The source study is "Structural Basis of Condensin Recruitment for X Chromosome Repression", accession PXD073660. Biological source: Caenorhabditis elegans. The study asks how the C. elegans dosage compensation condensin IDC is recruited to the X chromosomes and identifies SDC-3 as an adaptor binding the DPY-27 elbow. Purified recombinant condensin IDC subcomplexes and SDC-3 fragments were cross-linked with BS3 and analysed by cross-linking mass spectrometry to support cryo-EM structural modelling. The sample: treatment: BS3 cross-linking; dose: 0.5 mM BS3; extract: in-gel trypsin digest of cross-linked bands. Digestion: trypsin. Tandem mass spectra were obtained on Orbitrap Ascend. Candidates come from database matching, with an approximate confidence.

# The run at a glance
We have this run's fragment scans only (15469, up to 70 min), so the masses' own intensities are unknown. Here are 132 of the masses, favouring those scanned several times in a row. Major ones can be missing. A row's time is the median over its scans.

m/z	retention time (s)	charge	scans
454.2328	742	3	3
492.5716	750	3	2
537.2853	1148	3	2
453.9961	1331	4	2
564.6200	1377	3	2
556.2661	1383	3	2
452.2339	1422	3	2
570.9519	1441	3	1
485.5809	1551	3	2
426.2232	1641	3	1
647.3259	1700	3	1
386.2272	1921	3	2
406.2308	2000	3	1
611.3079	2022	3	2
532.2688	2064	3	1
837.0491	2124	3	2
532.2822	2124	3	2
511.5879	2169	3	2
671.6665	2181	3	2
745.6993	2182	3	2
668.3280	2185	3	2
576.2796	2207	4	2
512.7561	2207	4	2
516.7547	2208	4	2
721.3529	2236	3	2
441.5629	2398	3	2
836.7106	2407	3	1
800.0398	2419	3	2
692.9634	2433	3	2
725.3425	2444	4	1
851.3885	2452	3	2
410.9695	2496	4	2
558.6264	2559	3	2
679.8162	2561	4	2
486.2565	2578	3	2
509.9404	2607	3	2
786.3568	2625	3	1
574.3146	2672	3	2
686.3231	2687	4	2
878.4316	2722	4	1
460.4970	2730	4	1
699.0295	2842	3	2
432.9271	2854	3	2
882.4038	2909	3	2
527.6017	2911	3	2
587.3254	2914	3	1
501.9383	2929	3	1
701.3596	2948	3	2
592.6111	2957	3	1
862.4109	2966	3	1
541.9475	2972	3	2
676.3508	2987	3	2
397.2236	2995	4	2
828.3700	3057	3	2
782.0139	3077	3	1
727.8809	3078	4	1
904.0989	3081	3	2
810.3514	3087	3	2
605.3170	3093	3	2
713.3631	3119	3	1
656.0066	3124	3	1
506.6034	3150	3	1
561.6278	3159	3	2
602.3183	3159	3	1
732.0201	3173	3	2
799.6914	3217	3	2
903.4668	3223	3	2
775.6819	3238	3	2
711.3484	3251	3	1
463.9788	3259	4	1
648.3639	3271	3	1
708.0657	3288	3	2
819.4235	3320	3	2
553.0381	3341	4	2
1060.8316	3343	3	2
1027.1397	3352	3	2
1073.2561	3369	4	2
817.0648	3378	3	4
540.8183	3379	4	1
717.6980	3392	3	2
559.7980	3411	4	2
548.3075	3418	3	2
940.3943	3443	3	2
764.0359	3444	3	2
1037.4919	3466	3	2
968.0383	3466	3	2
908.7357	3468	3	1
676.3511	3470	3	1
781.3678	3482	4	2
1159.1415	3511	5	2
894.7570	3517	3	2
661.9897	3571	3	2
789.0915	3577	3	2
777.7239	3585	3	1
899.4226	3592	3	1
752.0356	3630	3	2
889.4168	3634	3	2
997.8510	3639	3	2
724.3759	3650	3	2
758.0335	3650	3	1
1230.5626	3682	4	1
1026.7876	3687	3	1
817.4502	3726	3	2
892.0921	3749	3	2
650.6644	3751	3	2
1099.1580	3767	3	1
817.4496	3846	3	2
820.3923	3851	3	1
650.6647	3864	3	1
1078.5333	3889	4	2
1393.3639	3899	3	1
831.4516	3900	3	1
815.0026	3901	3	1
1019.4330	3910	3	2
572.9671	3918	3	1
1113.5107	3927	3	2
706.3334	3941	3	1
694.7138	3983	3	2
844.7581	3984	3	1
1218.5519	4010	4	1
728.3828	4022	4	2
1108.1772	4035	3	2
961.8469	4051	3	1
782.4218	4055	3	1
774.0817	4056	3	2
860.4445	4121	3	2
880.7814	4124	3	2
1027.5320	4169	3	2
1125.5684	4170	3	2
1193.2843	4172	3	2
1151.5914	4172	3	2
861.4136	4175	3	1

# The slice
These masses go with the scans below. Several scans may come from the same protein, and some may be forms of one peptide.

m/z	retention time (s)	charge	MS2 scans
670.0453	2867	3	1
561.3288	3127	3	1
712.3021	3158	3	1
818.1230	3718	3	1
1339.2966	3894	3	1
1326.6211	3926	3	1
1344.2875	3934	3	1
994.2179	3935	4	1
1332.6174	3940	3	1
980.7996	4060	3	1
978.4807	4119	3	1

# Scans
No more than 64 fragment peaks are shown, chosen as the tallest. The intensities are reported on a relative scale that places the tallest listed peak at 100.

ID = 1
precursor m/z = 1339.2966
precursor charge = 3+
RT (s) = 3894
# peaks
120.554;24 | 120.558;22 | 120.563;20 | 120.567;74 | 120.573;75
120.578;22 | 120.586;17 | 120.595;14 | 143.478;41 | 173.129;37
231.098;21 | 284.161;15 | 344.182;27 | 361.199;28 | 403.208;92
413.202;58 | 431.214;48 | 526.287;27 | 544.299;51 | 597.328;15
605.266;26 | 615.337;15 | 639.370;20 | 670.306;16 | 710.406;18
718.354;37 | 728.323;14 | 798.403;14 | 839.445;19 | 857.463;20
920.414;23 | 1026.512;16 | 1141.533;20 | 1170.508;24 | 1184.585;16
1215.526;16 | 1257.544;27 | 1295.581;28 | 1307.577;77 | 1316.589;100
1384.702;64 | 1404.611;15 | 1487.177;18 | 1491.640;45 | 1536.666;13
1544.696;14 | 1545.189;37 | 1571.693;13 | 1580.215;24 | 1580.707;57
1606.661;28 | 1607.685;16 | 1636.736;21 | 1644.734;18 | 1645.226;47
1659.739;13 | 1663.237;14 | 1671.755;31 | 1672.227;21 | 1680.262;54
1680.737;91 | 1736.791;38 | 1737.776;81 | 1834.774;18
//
Peaks accounted for: none made
Leading candidate: unknown

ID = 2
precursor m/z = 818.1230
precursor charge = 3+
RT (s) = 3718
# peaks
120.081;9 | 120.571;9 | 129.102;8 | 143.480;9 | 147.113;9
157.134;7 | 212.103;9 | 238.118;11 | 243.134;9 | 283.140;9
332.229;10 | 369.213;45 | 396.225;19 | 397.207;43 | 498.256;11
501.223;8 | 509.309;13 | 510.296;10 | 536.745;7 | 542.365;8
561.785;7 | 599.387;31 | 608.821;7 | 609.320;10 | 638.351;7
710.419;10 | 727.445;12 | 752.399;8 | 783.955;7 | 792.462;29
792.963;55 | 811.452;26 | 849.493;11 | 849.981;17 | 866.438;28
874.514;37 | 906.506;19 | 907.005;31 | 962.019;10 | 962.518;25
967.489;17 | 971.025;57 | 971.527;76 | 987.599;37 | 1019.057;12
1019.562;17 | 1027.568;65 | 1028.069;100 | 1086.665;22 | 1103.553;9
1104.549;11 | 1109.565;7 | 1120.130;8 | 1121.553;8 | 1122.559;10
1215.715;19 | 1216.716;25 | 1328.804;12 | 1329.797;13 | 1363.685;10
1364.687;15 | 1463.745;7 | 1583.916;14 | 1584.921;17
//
Peaks accounted for: none made
Leading candidate: no confident match

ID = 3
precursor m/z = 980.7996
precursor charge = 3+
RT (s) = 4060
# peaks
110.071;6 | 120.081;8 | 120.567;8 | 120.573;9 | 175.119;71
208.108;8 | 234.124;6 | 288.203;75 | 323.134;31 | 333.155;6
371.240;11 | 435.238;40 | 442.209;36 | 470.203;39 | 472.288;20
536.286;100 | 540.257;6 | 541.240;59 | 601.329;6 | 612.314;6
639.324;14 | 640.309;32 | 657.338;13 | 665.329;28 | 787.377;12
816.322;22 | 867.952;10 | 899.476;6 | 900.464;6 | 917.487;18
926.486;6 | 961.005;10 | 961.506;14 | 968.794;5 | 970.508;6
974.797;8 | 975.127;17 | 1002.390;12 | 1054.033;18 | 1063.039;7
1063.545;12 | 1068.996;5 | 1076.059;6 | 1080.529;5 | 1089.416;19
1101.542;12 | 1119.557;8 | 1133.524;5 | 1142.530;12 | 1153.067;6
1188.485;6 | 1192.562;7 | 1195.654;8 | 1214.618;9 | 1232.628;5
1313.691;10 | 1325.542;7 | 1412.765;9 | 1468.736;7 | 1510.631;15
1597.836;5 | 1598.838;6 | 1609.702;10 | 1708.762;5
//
Peaks accounted for:
- y1 +R, 175.119
- y2 +L, 288.203
- y3 +M[Oxidation], 435.238
- y4 +T, 536.286
- y5 +E, 665.329
- y6 +C[Trioxidation], 816.322
- y8 +GE, 1002.390
- y9 +S, 1089.416
- y10 +V, 1188.485
- y11 +H, 1325.542
- y13 +NA, 1510.631
- y14 +V, 1609.702
- y15 +V, 1708.762
- y19²⁺, 1068.996
- y20²⁺ +F, 1142.530
- b6, 657.338
- b8 +FL, 917.487
- b10 +SD, 1119.557
- b11 +I, 1232.628
- b17²⁺, 926.486
- b20²⁺ +SGE, 1063.039
- y3-CH4SO, 371.240
- y4-CH4SO, 472.288
- y5-CH4SO, 601.329
- y20-H2O²⁺, 1133.524
- b2-H2O, 208.108
- b3-NH3, 323.134
- b4-NH3, 470.203
- b5-H2O, 540.257
- b5-NH3, 541.240
- b6-H2O, 639.324
- b6-NH3, 640.309
- b7-NH3, 787.377
- b8-H2O, 899.476
- b8-NH3, 900.464
- b10-H2O, 1101.542
- b11-H2O, 1214.618
- b12-H2O, 1313.691
- b13-H2O, 1412.765
- b15-H2O, 1597.836
- b15-NH3, 1598.838
- b16-H2O²⁺, 867.952
- b18-H2O²⁺, 961.005
- b20-H2O²⁺, 1054.033
- parent-H2O³⁺, 974.797
- parent-NH3³⁺, 975.127
- internal NFA, 333.155
- imm(H), 110.071
- imm(F), 120.081
- b18-H2O²⁺ iso1, 961.506
- b20²⁺ iso1, 1063.545
Leading candidate: QPNFAVFLSDIVVNAHVSGEC[Trioxidation]ETM[Oxidation]LR - 0.90
Source protein: Condensin complex subunit capg-1 (capg-1, G5EFJ4)

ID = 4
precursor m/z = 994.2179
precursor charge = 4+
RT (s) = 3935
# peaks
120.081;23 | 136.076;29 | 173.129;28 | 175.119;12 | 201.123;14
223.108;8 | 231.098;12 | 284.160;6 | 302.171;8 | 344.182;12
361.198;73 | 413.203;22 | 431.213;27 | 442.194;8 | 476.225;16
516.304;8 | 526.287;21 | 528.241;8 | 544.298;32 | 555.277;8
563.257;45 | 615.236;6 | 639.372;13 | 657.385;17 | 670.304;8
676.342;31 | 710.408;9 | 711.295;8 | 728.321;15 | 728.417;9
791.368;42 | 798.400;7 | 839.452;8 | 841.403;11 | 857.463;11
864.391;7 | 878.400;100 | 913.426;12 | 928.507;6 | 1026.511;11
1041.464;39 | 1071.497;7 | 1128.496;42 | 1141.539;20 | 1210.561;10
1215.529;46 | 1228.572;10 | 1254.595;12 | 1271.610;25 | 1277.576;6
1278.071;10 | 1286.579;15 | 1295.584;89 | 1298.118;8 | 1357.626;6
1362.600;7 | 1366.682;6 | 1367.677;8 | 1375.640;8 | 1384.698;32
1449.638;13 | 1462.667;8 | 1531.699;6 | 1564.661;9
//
Peaks accounted for:
- y1 +R, 175.119
- y2 +W, 361.198
- y3 +D, 476.225
- y4 +S, 563.257
- y5 +I, 676.342
- y6 +D, 791.368
- y7 +S, 878.400
- y8 +Y, 1041.464
- y9 +S, 1128.496
- y10 +S, 1215.529
- y11 +F, 1362.600
- y12 +S, 1449.638
- y13 +D, 1564.661
- y22²⁺, 1295.584
- b2 +SI, 201.123
- b3 +T, 302.171
- b4 +E, 431.213
- b5 +I, 544.298
- b6 +I, 657.385
- b7 +A, 728.417
- b8 +E, 857.463
- b9 +A, 928.507
- b12 +DNN, 1271.610
- b13 +I, 1384.698
- y22-H2O²⁺, 1286.579
- b3-H2O, 284.160
- b4-H2O, 413.203
- b5-H2O, 526.287
- b6-H2O, 639.372
- b7-H2O, 710.408
- b8-H2O, 839.452
- b12-NH3, 1254.595
- b13-H2O, 1366.682
- b13-NH3, 1367.677
- b24-NH3²⁺, 1298.118
- a2, 173.129
- a5, 516.304
- internal TE, 231.098
- internal ITE, 344.182
- internal PSEQ, 442.194
- internal PSEQI, 555.277
- internal PSEQID, 670.304
- imm(F), 120.081
- imm(Y), 136.076
Leading candidate: SITEIIAEADNNIPSEQIDKDIDSFSSYSDISDWR - 0.99
Source protein: Condensin complex subunit 1 (dpy-28, Q9U2M1)

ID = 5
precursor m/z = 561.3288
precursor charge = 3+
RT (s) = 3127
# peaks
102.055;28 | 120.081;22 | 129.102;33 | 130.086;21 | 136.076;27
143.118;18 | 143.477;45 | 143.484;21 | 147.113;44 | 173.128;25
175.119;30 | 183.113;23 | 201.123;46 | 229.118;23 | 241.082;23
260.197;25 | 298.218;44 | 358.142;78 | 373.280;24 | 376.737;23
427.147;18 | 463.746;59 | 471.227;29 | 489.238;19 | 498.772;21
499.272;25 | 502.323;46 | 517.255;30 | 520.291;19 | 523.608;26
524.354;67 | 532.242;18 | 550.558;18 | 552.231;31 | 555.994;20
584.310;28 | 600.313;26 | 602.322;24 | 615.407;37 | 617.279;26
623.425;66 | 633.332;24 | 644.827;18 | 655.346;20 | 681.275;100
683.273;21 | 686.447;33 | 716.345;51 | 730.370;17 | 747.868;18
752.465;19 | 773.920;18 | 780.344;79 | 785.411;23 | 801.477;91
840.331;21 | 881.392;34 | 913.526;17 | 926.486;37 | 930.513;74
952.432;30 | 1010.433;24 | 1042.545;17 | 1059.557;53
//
Peaks accounted for:
- y1 +K, 147.113
- y2 +L, 260.197
- y3 +I, 373.280
- y4 +E, 502.323
- y5 +L, 615.407
- y6 +A, 686.447
- y7 +D, 801.477
- y8 +E, 930.513
- y9 +E, 1059.557
- b4, 524.354
- b5 +V, 623.425
- b6 +E, 752.465
- b6²⁺, 376.737
- b8²⁺ +ED, 498.772
- b11²⁺ +ALE, 655.346
- y1-H2O, 129.102
- y1-NH3, 130.086
- imm(E), 102.055
- b8²⁺ iso1, 499.272
Leading candidate: [Carbamidomethyl]-KKPLVEEDALEILK - 0.40 / KK[Carbamidomethyl]PLVEEDALEILK - 0.25 / K[Carbamidomethyl]KPLVEEDALEILK - 0.10
Source protein: Condensin complex subunit capg-1 (capg-1, G5EFJ4), if the peptide is right

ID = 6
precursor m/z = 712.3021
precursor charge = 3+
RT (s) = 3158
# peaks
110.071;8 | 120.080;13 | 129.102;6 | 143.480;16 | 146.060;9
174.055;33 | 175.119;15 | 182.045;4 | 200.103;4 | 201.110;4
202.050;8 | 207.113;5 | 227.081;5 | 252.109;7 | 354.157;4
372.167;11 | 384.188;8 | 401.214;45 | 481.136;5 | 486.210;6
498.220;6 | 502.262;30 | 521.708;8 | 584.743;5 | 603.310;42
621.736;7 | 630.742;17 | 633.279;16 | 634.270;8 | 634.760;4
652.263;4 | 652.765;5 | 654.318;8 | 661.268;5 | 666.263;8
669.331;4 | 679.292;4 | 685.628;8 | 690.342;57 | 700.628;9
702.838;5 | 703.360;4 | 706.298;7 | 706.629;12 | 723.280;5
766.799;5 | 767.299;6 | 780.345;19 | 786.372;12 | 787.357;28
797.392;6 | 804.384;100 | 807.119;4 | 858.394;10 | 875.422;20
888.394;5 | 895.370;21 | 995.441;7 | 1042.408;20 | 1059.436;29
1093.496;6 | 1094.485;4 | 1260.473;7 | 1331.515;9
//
Peaks accounted for:
- y1 +R, 175.119
- y3 +PE, 401.214
- y3²⁺, 201.110
- y4 +T, 502.262
- y5 +T, 603.310
- y6 +S, 690.342
- y7 +N, 804.384
- y8 +A, 875.422
- y9 +W[Dioxidation], 1093.496
- y15³⁺, 634.270
- b3 +SFH, 372.167
- b4 +N, 486.210
- b5 +F, 633.279
- b6 +F, 780.345
- b7 +D, 895.370
- b8 +M[Oxidation], 1042.408
- b8²⁺, 521.708
- b9 +W[Dioxidation], 1260.473
- b9²⁺, 630.742
- b10 +A, 1331.515
- b10²⁺, 666.263
- b11²⁺ +N, 723.280
- b12²⁺ +S, 766.799
- y3-NH3, 384.188
- y7-H2O, 786.372
- y7-NH3, 787.357
- y8-NH3, 858.394
- b3-H2O, 354.157
- b9-H2O²⁺, 621.736
- a2, 207.113
- parent-H2O³⁺, 706.298
- parent-NH3³⁺, 706.629
- internal HN, 252.109
- internal DM[Oxidation]W[Dioxidation], 481.136
- imm(H), 110.071
- imm(F), 120.080
- b12²⁺ iso1, 767.299
Leading candidate: SFHNFFDM[Oxidation]W[Dioxidation]ANSTTPER - 0.90
Source protein: Condensin complex subunit capg-1 (capg-1, G5EFJ4)

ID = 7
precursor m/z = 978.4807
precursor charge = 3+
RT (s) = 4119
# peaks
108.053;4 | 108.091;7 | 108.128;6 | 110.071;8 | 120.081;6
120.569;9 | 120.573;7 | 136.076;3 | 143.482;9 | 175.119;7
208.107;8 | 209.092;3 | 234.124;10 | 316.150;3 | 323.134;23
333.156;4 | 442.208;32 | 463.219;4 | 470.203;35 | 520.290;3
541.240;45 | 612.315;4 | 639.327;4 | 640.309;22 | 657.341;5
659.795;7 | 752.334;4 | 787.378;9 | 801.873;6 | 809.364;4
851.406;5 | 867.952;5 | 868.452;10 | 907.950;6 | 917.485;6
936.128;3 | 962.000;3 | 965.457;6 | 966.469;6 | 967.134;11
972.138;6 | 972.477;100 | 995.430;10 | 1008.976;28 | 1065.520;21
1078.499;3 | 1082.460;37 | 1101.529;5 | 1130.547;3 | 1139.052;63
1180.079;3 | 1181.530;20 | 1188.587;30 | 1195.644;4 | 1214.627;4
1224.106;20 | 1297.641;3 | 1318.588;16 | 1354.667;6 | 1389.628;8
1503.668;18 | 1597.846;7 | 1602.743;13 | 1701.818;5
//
Compared with scan 3, the neutral mass is about 6.96 Da lighter. Shared peaks include that scan's b6, b8 and y1. Moved by the same mass: scan 3's y6 to 809.364, y8 to 995.430, y9 to 1082.460, y10 to 1181.530, y11 to 1318.588.
Peaks accounted for:
- y1 +R, 175.119
- y4 +TML, 520.290
- y6 +C[Carbamidomethyl]E, 809.364
- y8 +GE, 995.430
- y9 +S, 1082.460
- y10 +V, 1181.530
- y11 +H, 1318.588
- y11²⁺, 659.795
- y12 +A, 1389.628
- y13 +N, 1503.668
- y13²⁺, 752.334
- y14 +V, 1602.743
- y14²⁺, 801.873
- y15 +V, 1701.818
- y15²⁺, 851.406
- y16²⁺ +I, 907.950
- y17²⁺ +D, 965.457
- y18²⁺ +S, 1008.976
- y19²⁺ +L, 1065.520
- y20²⁺ +F, 1139.052
- y21²⁺ +V, 1188.587
- y22²⁺ +A, 1224.106
- y23²⁺ +F, 1297.641
- y24²⁺ +N, 1354.667
- b6, 657.341
- b8 +FL, 917.485
- y20-NH3²⁺, 1130.547
- y21-NH3²⁺, 1180.079
- b2-H2O, 208.107
- b2-NH3, 209.092
- b3-NH3, 323.134
- b4-NH3, 470.203
- b5-NH3, 541.240
- b6-H2O, 639.327
- b6-NH3, 640.309
- b7-NH3, 787.378
- b10-H2O, 1101.529
- b11-H2O, 1214.627
- b15-H2O, 1597.846
- b16-H2O²⁺, 867.952
- b16-NH3²⁺, 868.452
- parent-H2O³⁺, 972.477
- internal LSD, 316.150
- internal NFA, 333.156
- internal FLSD, 463.219
- imm(H), 110.071
- imm(F), 120.081
Leading candidate: QPNFAVFLSDIVVNAHVSGEC[Carbamidomethyl]ETMLR - 0.99
Source protein: Condensin complex subunit capg-1 (capg-1, G5EFJ4)

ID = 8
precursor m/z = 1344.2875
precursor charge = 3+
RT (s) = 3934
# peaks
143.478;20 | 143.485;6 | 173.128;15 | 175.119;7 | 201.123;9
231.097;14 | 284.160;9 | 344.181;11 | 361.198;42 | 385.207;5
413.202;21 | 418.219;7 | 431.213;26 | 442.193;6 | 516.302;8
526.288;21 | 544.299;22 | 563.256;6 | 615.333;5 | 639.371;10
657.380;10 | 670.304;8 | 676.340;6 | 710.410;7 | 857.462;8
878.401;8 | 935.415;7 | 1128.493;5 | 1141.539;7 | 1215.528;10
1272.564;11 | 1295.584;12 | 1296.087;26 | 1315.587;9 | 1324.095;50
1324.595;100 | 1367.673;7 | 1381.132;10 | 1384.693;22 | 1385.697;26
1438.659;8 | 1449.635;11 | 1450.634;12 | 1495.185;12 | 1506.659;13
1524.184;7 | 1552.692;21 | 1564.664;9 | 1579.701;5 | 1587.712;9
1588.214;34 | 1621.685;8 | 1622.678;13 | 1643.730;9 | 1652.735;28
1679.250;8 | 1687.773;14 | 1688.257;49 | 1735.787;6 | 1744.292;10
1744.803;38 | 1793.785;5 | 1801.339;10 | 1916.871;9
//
Peaks accounted for:
- y1 +R, 175.119
- y2 +W, 361.198
- y4 +SD, 563.256
- y5 +I, 676.340
- y7 +SD, 878.401
- y9 +SY, 1128.493
- y10 +S, 1215.528
- y12 +SF, 1449.635
- y13 +D, 1564.664
- y22²⁺, 1324.095
- y27²⁺, 1587.712
- y30²⁺ +IAE, 1744.292
- b2 +SI, 201.123
- b4 +TE, 431.213
- b5 +I, 544.299
- b6 +I, 657.380
- b8 +AE, 857.462
- b13, 1384.693
- y22-NH3²⁺, 1315.587
- y28-NH3²⁺, 1643.730
- y29-NH3²⁺, 1679.250
- y30-NH3²⁺, 1735.787
- b3-H2O, 284.160
- b4-H2O, 413.202
- b5-H2O, 526.288
- b6-H2O, 639.371
- b7-H2O, 710.410
- b13-NH3, 1367.673
- a2, 173.128
- a5, 516.302
- internal TE, 231.097
- internal ITE, 344.181
- internal IAEA, 385.207
- internal PSEQ, 442.193
- internal PSEQID, 670.304
- y22²⁺ iso1, 1324.595
- b13 iso1, 1385.697
- y12 iso1, 1450.634
- y30²⁺ iso1, 1744.803
Leading candidate: SITEIIAEADNNIPSEQIDK[Carbamidomethyl]DIDSFSSYSDISDWR - 0.15 / SITEIIAEADNNIPSEQIDKDID[Carbamidomethyl]SFSSYSDISDWR - 0.05 / SITEIIAEADNNIPSEQIDKD[Carbamidomethyl]IDSFSSYSDISDWR - 0.05 / SITEIIAEADNNIPSEQID[Carbamidomethyl]KDIDSFSSYSDISDWR - 0.05
Source protein: Condensin complex subunit 1 (dpy-28, Q9U2M1), if the peptide is right

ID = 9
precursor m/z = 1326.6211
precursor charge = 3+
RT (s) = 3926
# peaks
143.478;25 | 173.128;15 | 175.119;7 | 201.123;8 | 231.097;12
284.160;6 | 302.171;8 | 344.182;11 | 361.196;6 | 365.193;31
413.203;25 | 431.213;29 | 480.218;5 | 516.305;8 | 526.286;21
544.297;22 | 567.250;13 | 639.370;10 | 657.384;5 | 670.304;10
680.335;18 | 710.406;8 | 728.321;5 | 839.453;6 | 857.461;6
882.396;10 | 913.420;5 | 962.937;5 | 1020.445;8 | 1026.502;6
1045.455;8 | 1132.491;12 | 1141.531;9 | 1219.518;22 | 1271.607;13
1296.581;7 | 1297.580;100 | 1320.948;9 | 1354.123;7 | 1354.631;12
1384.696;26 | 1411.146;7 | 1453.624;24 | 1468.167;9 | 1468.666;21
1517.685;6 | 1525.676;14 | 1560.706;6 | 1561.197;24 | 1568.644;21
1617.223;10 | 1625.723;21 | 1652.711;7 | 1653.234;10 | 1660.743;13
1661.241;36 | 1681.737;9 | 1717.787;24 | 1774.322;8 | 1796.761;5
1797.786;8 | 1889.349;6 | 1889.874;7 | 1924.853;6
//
Against scan 4, this peptide measures about 4.00 Da heavier. Shared peaks include that scan's b3, b4, b5, b6, b8, b12, b13 and y1. Moved by the same mass: scan 4's y2 to 365.193, y3 to 480.218, y4 to 567.250, y5 to 680.335, y7 to 882.396.
Peaks accounted for:
- y1 +R, 175.119
- y2 +W[Trp->Kynurenin], 365.193
- y3 +D, 480.218
- y4 +S, 567.250
- y5 +I, 680.335
- y7 +SD, 882.396
- y8 +Y, 1045.455
- y9 +S, 1132.491
- y10 +S, 1219.518
- y12 +SF, 1453.624
- y13 +D, 1568.644
- y14 +I, 1681.737
- y15 +D, 1796.761
- y16 +K, 1924.853
- y16²⁺, 962.937
- y17²⁺ +D, 1020.445
- y22²⁺, 1297.580
- y23²⁺ +I, 1354.123
- y24²⁺ +N, 1411.146
- y25²⁺ +N, 1468.167
- y26²⁺ +D, 1525.676
- y27²⁺ +A, 1561.197
- y28²⁺ +E, 1625.723
- y29²⁺ +A, 1661.241
- y30²⁺ +I, 1717.787
- y31²⁺ +I, 1774.322
- y33²⁺ +TE, 1889.349
- b2 +SI, 201.123
- b3 +T, 302.171
- b4 +E, 431.213
- b5 +I, 544.297
- b6 +I, 657.384
- b8 +AE, 857.461
- b12, 1271.607
- b13 +I, 1384.696
- y29-NH3²⁺, 1652.711
- b3-H2O, 284.160
- b4-H2O, 413.203
- b5-H2O, 526.286
- b6-H2O, 639.370
- b7-H2O, 710.406
- b8-H2O, 839.453
- a2, 173.128
- a5, 516.305
- parent-NH3³⁺, 1320.948
- internal TE, 231.097
- internal ITE, 344.182
- internal PSEQID, 670.304
- y23²⁺ iso1, 1354.631
- y25²⁺ iso1, 1468.666
Leading candidate: SITEIIAEADNNIPSEQIDKDIDSFSSYSDISDW[Trp->Kynurenin]R - 0.90
Source protein: Condensin complex subunit 1 (dpy-28, Q9U2M1)

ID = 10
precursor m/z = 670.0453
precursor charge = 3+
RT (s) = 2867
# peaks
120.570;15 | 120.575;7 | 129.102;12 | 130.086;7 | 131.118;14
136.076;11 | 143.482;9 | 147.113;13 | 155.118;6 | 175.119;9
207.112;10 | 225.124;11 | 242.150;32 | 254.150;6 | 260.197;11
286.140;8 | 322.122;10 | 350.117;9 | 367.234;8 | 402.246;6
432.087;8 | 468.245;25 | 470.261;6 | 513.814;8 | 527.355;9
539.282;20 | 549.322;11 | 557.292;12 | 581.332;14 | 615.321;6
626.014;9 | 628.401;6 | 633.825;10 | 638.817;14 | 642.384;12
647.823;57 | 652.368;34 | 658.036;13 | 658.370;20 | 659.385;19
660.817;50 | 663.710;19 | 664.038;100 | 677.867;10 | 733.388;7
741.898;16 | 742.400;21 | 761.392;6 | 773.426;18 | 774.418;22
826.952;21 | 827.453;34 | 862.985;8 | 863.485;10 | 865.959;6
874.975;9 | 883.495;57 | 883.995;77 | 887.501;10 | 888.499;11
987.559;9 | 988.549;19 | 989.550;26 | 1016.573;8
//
Peaks accounted for: none made
Leading candidate: unknown

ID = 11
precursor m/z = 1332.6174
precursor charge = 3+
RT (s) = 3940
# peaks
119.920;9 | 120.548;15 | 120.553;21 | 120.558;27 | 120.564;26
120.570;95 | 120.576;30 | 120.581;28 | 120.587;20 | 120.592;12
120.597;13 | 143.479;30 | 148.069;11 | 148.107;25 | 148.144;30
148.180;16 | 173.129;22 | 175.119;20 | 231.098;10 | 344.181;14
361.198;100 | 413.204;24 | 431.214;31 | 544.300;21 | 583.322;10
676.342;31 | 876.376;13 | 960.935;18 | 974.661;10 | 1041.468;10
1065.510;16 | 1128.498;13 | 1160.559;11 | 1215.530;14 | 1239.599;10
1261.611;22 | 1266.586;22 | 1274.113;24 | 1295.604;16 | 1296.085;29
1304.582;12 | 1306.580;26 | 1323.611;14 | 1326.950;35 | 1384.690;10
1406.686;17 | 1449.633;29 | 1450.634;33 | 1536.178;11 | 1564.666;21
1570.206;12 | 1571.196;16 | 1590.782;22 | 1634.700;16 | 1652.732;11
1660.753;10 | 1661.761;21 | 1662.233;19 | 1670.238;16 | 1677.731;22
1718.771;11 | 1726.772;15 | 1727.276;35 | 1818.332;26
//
Compared with scan 4, this peptide measures about 21.99 Da heavier. The peaks in common include that scan's y2, y5, y8, y9, y10, y12, y13 and y22²⁺. Shifted by that mass: that scan's b13 to 1406.686.
Peaks accounted for:
- y1 +R, 175.119
- y2 +W, 361.198
- y5 +ISD, 676.342
- y8 +YSD, 1041.468
- y9 +S, 1128.498
- y10 +S, 1215.530
- y12 +SF, 1449.633
- y13 +D, 1564.666
- y14 +I, 1677.731
- y16²⁺ +KD, 960.935
- y22²⁺, 1295.604
- y27²⁺, 1570.206
- y28²⁺ +E, 1634.700
- y29²⁺ +A, 1670.238
- y30²⁺ +I, 1726.772
- b4, 431.214
- b5 +I, 544.300
- b10, 1065.510
- b13 +NNI, 1406.686
- b15 +PS, 1590.782
- b23²⁺, 1274.113
- b30²⁺, 1660.753
- b33²⁺ +ISD, 1818.332
- b4-H2O, 413.204
- a2, 173.129
- parent-NH3³⁺, 1326.950
- internal TE, 231.098
- internal ITE, 344.181
- y12 iso1, 1450.634
- y30²⁺ iso1, 1727.276
Leading candidate: SITEIIAEADNNIPSEQIDKDIDSFSSYSDISDWR plus a sodium ion in place of a proton (+21.982 Da), site not determined - 0.90
Source protein: Condensin complex subunit 1 (dpy-28, Q9U2M1)

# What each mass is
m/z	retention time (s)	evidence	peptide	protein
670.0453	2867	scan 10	unlabelled	-
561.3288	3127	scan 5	[Carbamidomethyl]-KKPLVEEDALEILK (only a guess)	capg-1, if the peptide is right
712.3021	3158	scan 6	SFHNFFDM[Oxidation]W[Dioxidation]ANSTTPER	capg-1
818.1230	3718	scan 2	unlabelled	-
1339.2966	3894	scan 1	unlabelled	-
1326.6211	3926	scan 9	SITEIIAEADNNIPSEQIDKDIDSFSSYSDISDW[Trp->Kynurenin]R	dpy-28
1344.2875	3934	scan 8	SITEIIAEADNNIPSEQIDK[Carbamidomethyl]DIDSFSSYSDISDWR (only a guess)	dpy-28, if the peptide is right
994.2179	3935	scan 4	SITEIIAEADNNIPSEQIDKDIDSFSSYSDISDWR	dpy-28
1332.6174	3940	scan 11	SITEIIAEADNNIPSEQIDKDIDSFSSYSDISDWR, carrying a sodium ion in place of a proton (+21.982 Da) at an undetermined site	dpy-28
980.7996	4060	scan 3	QPNFAVFLSDIVVNAHVSGEC[Trioxidation]ETM[Oxidation]LR	capg-1
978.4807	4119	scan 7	QPNFAVFLSDIVVNAHVSGEC[Carbamidomethyl]ETMLR	capg-1

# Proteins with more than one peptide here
- Scans 3, 6 and 7: 2 peptides of Condensin complex subunit capg-1 (capg-1, G5EFJ4). These scans cover residues 799-824 and 893-909 of its 1153 residues. Scan 5 may belong here too.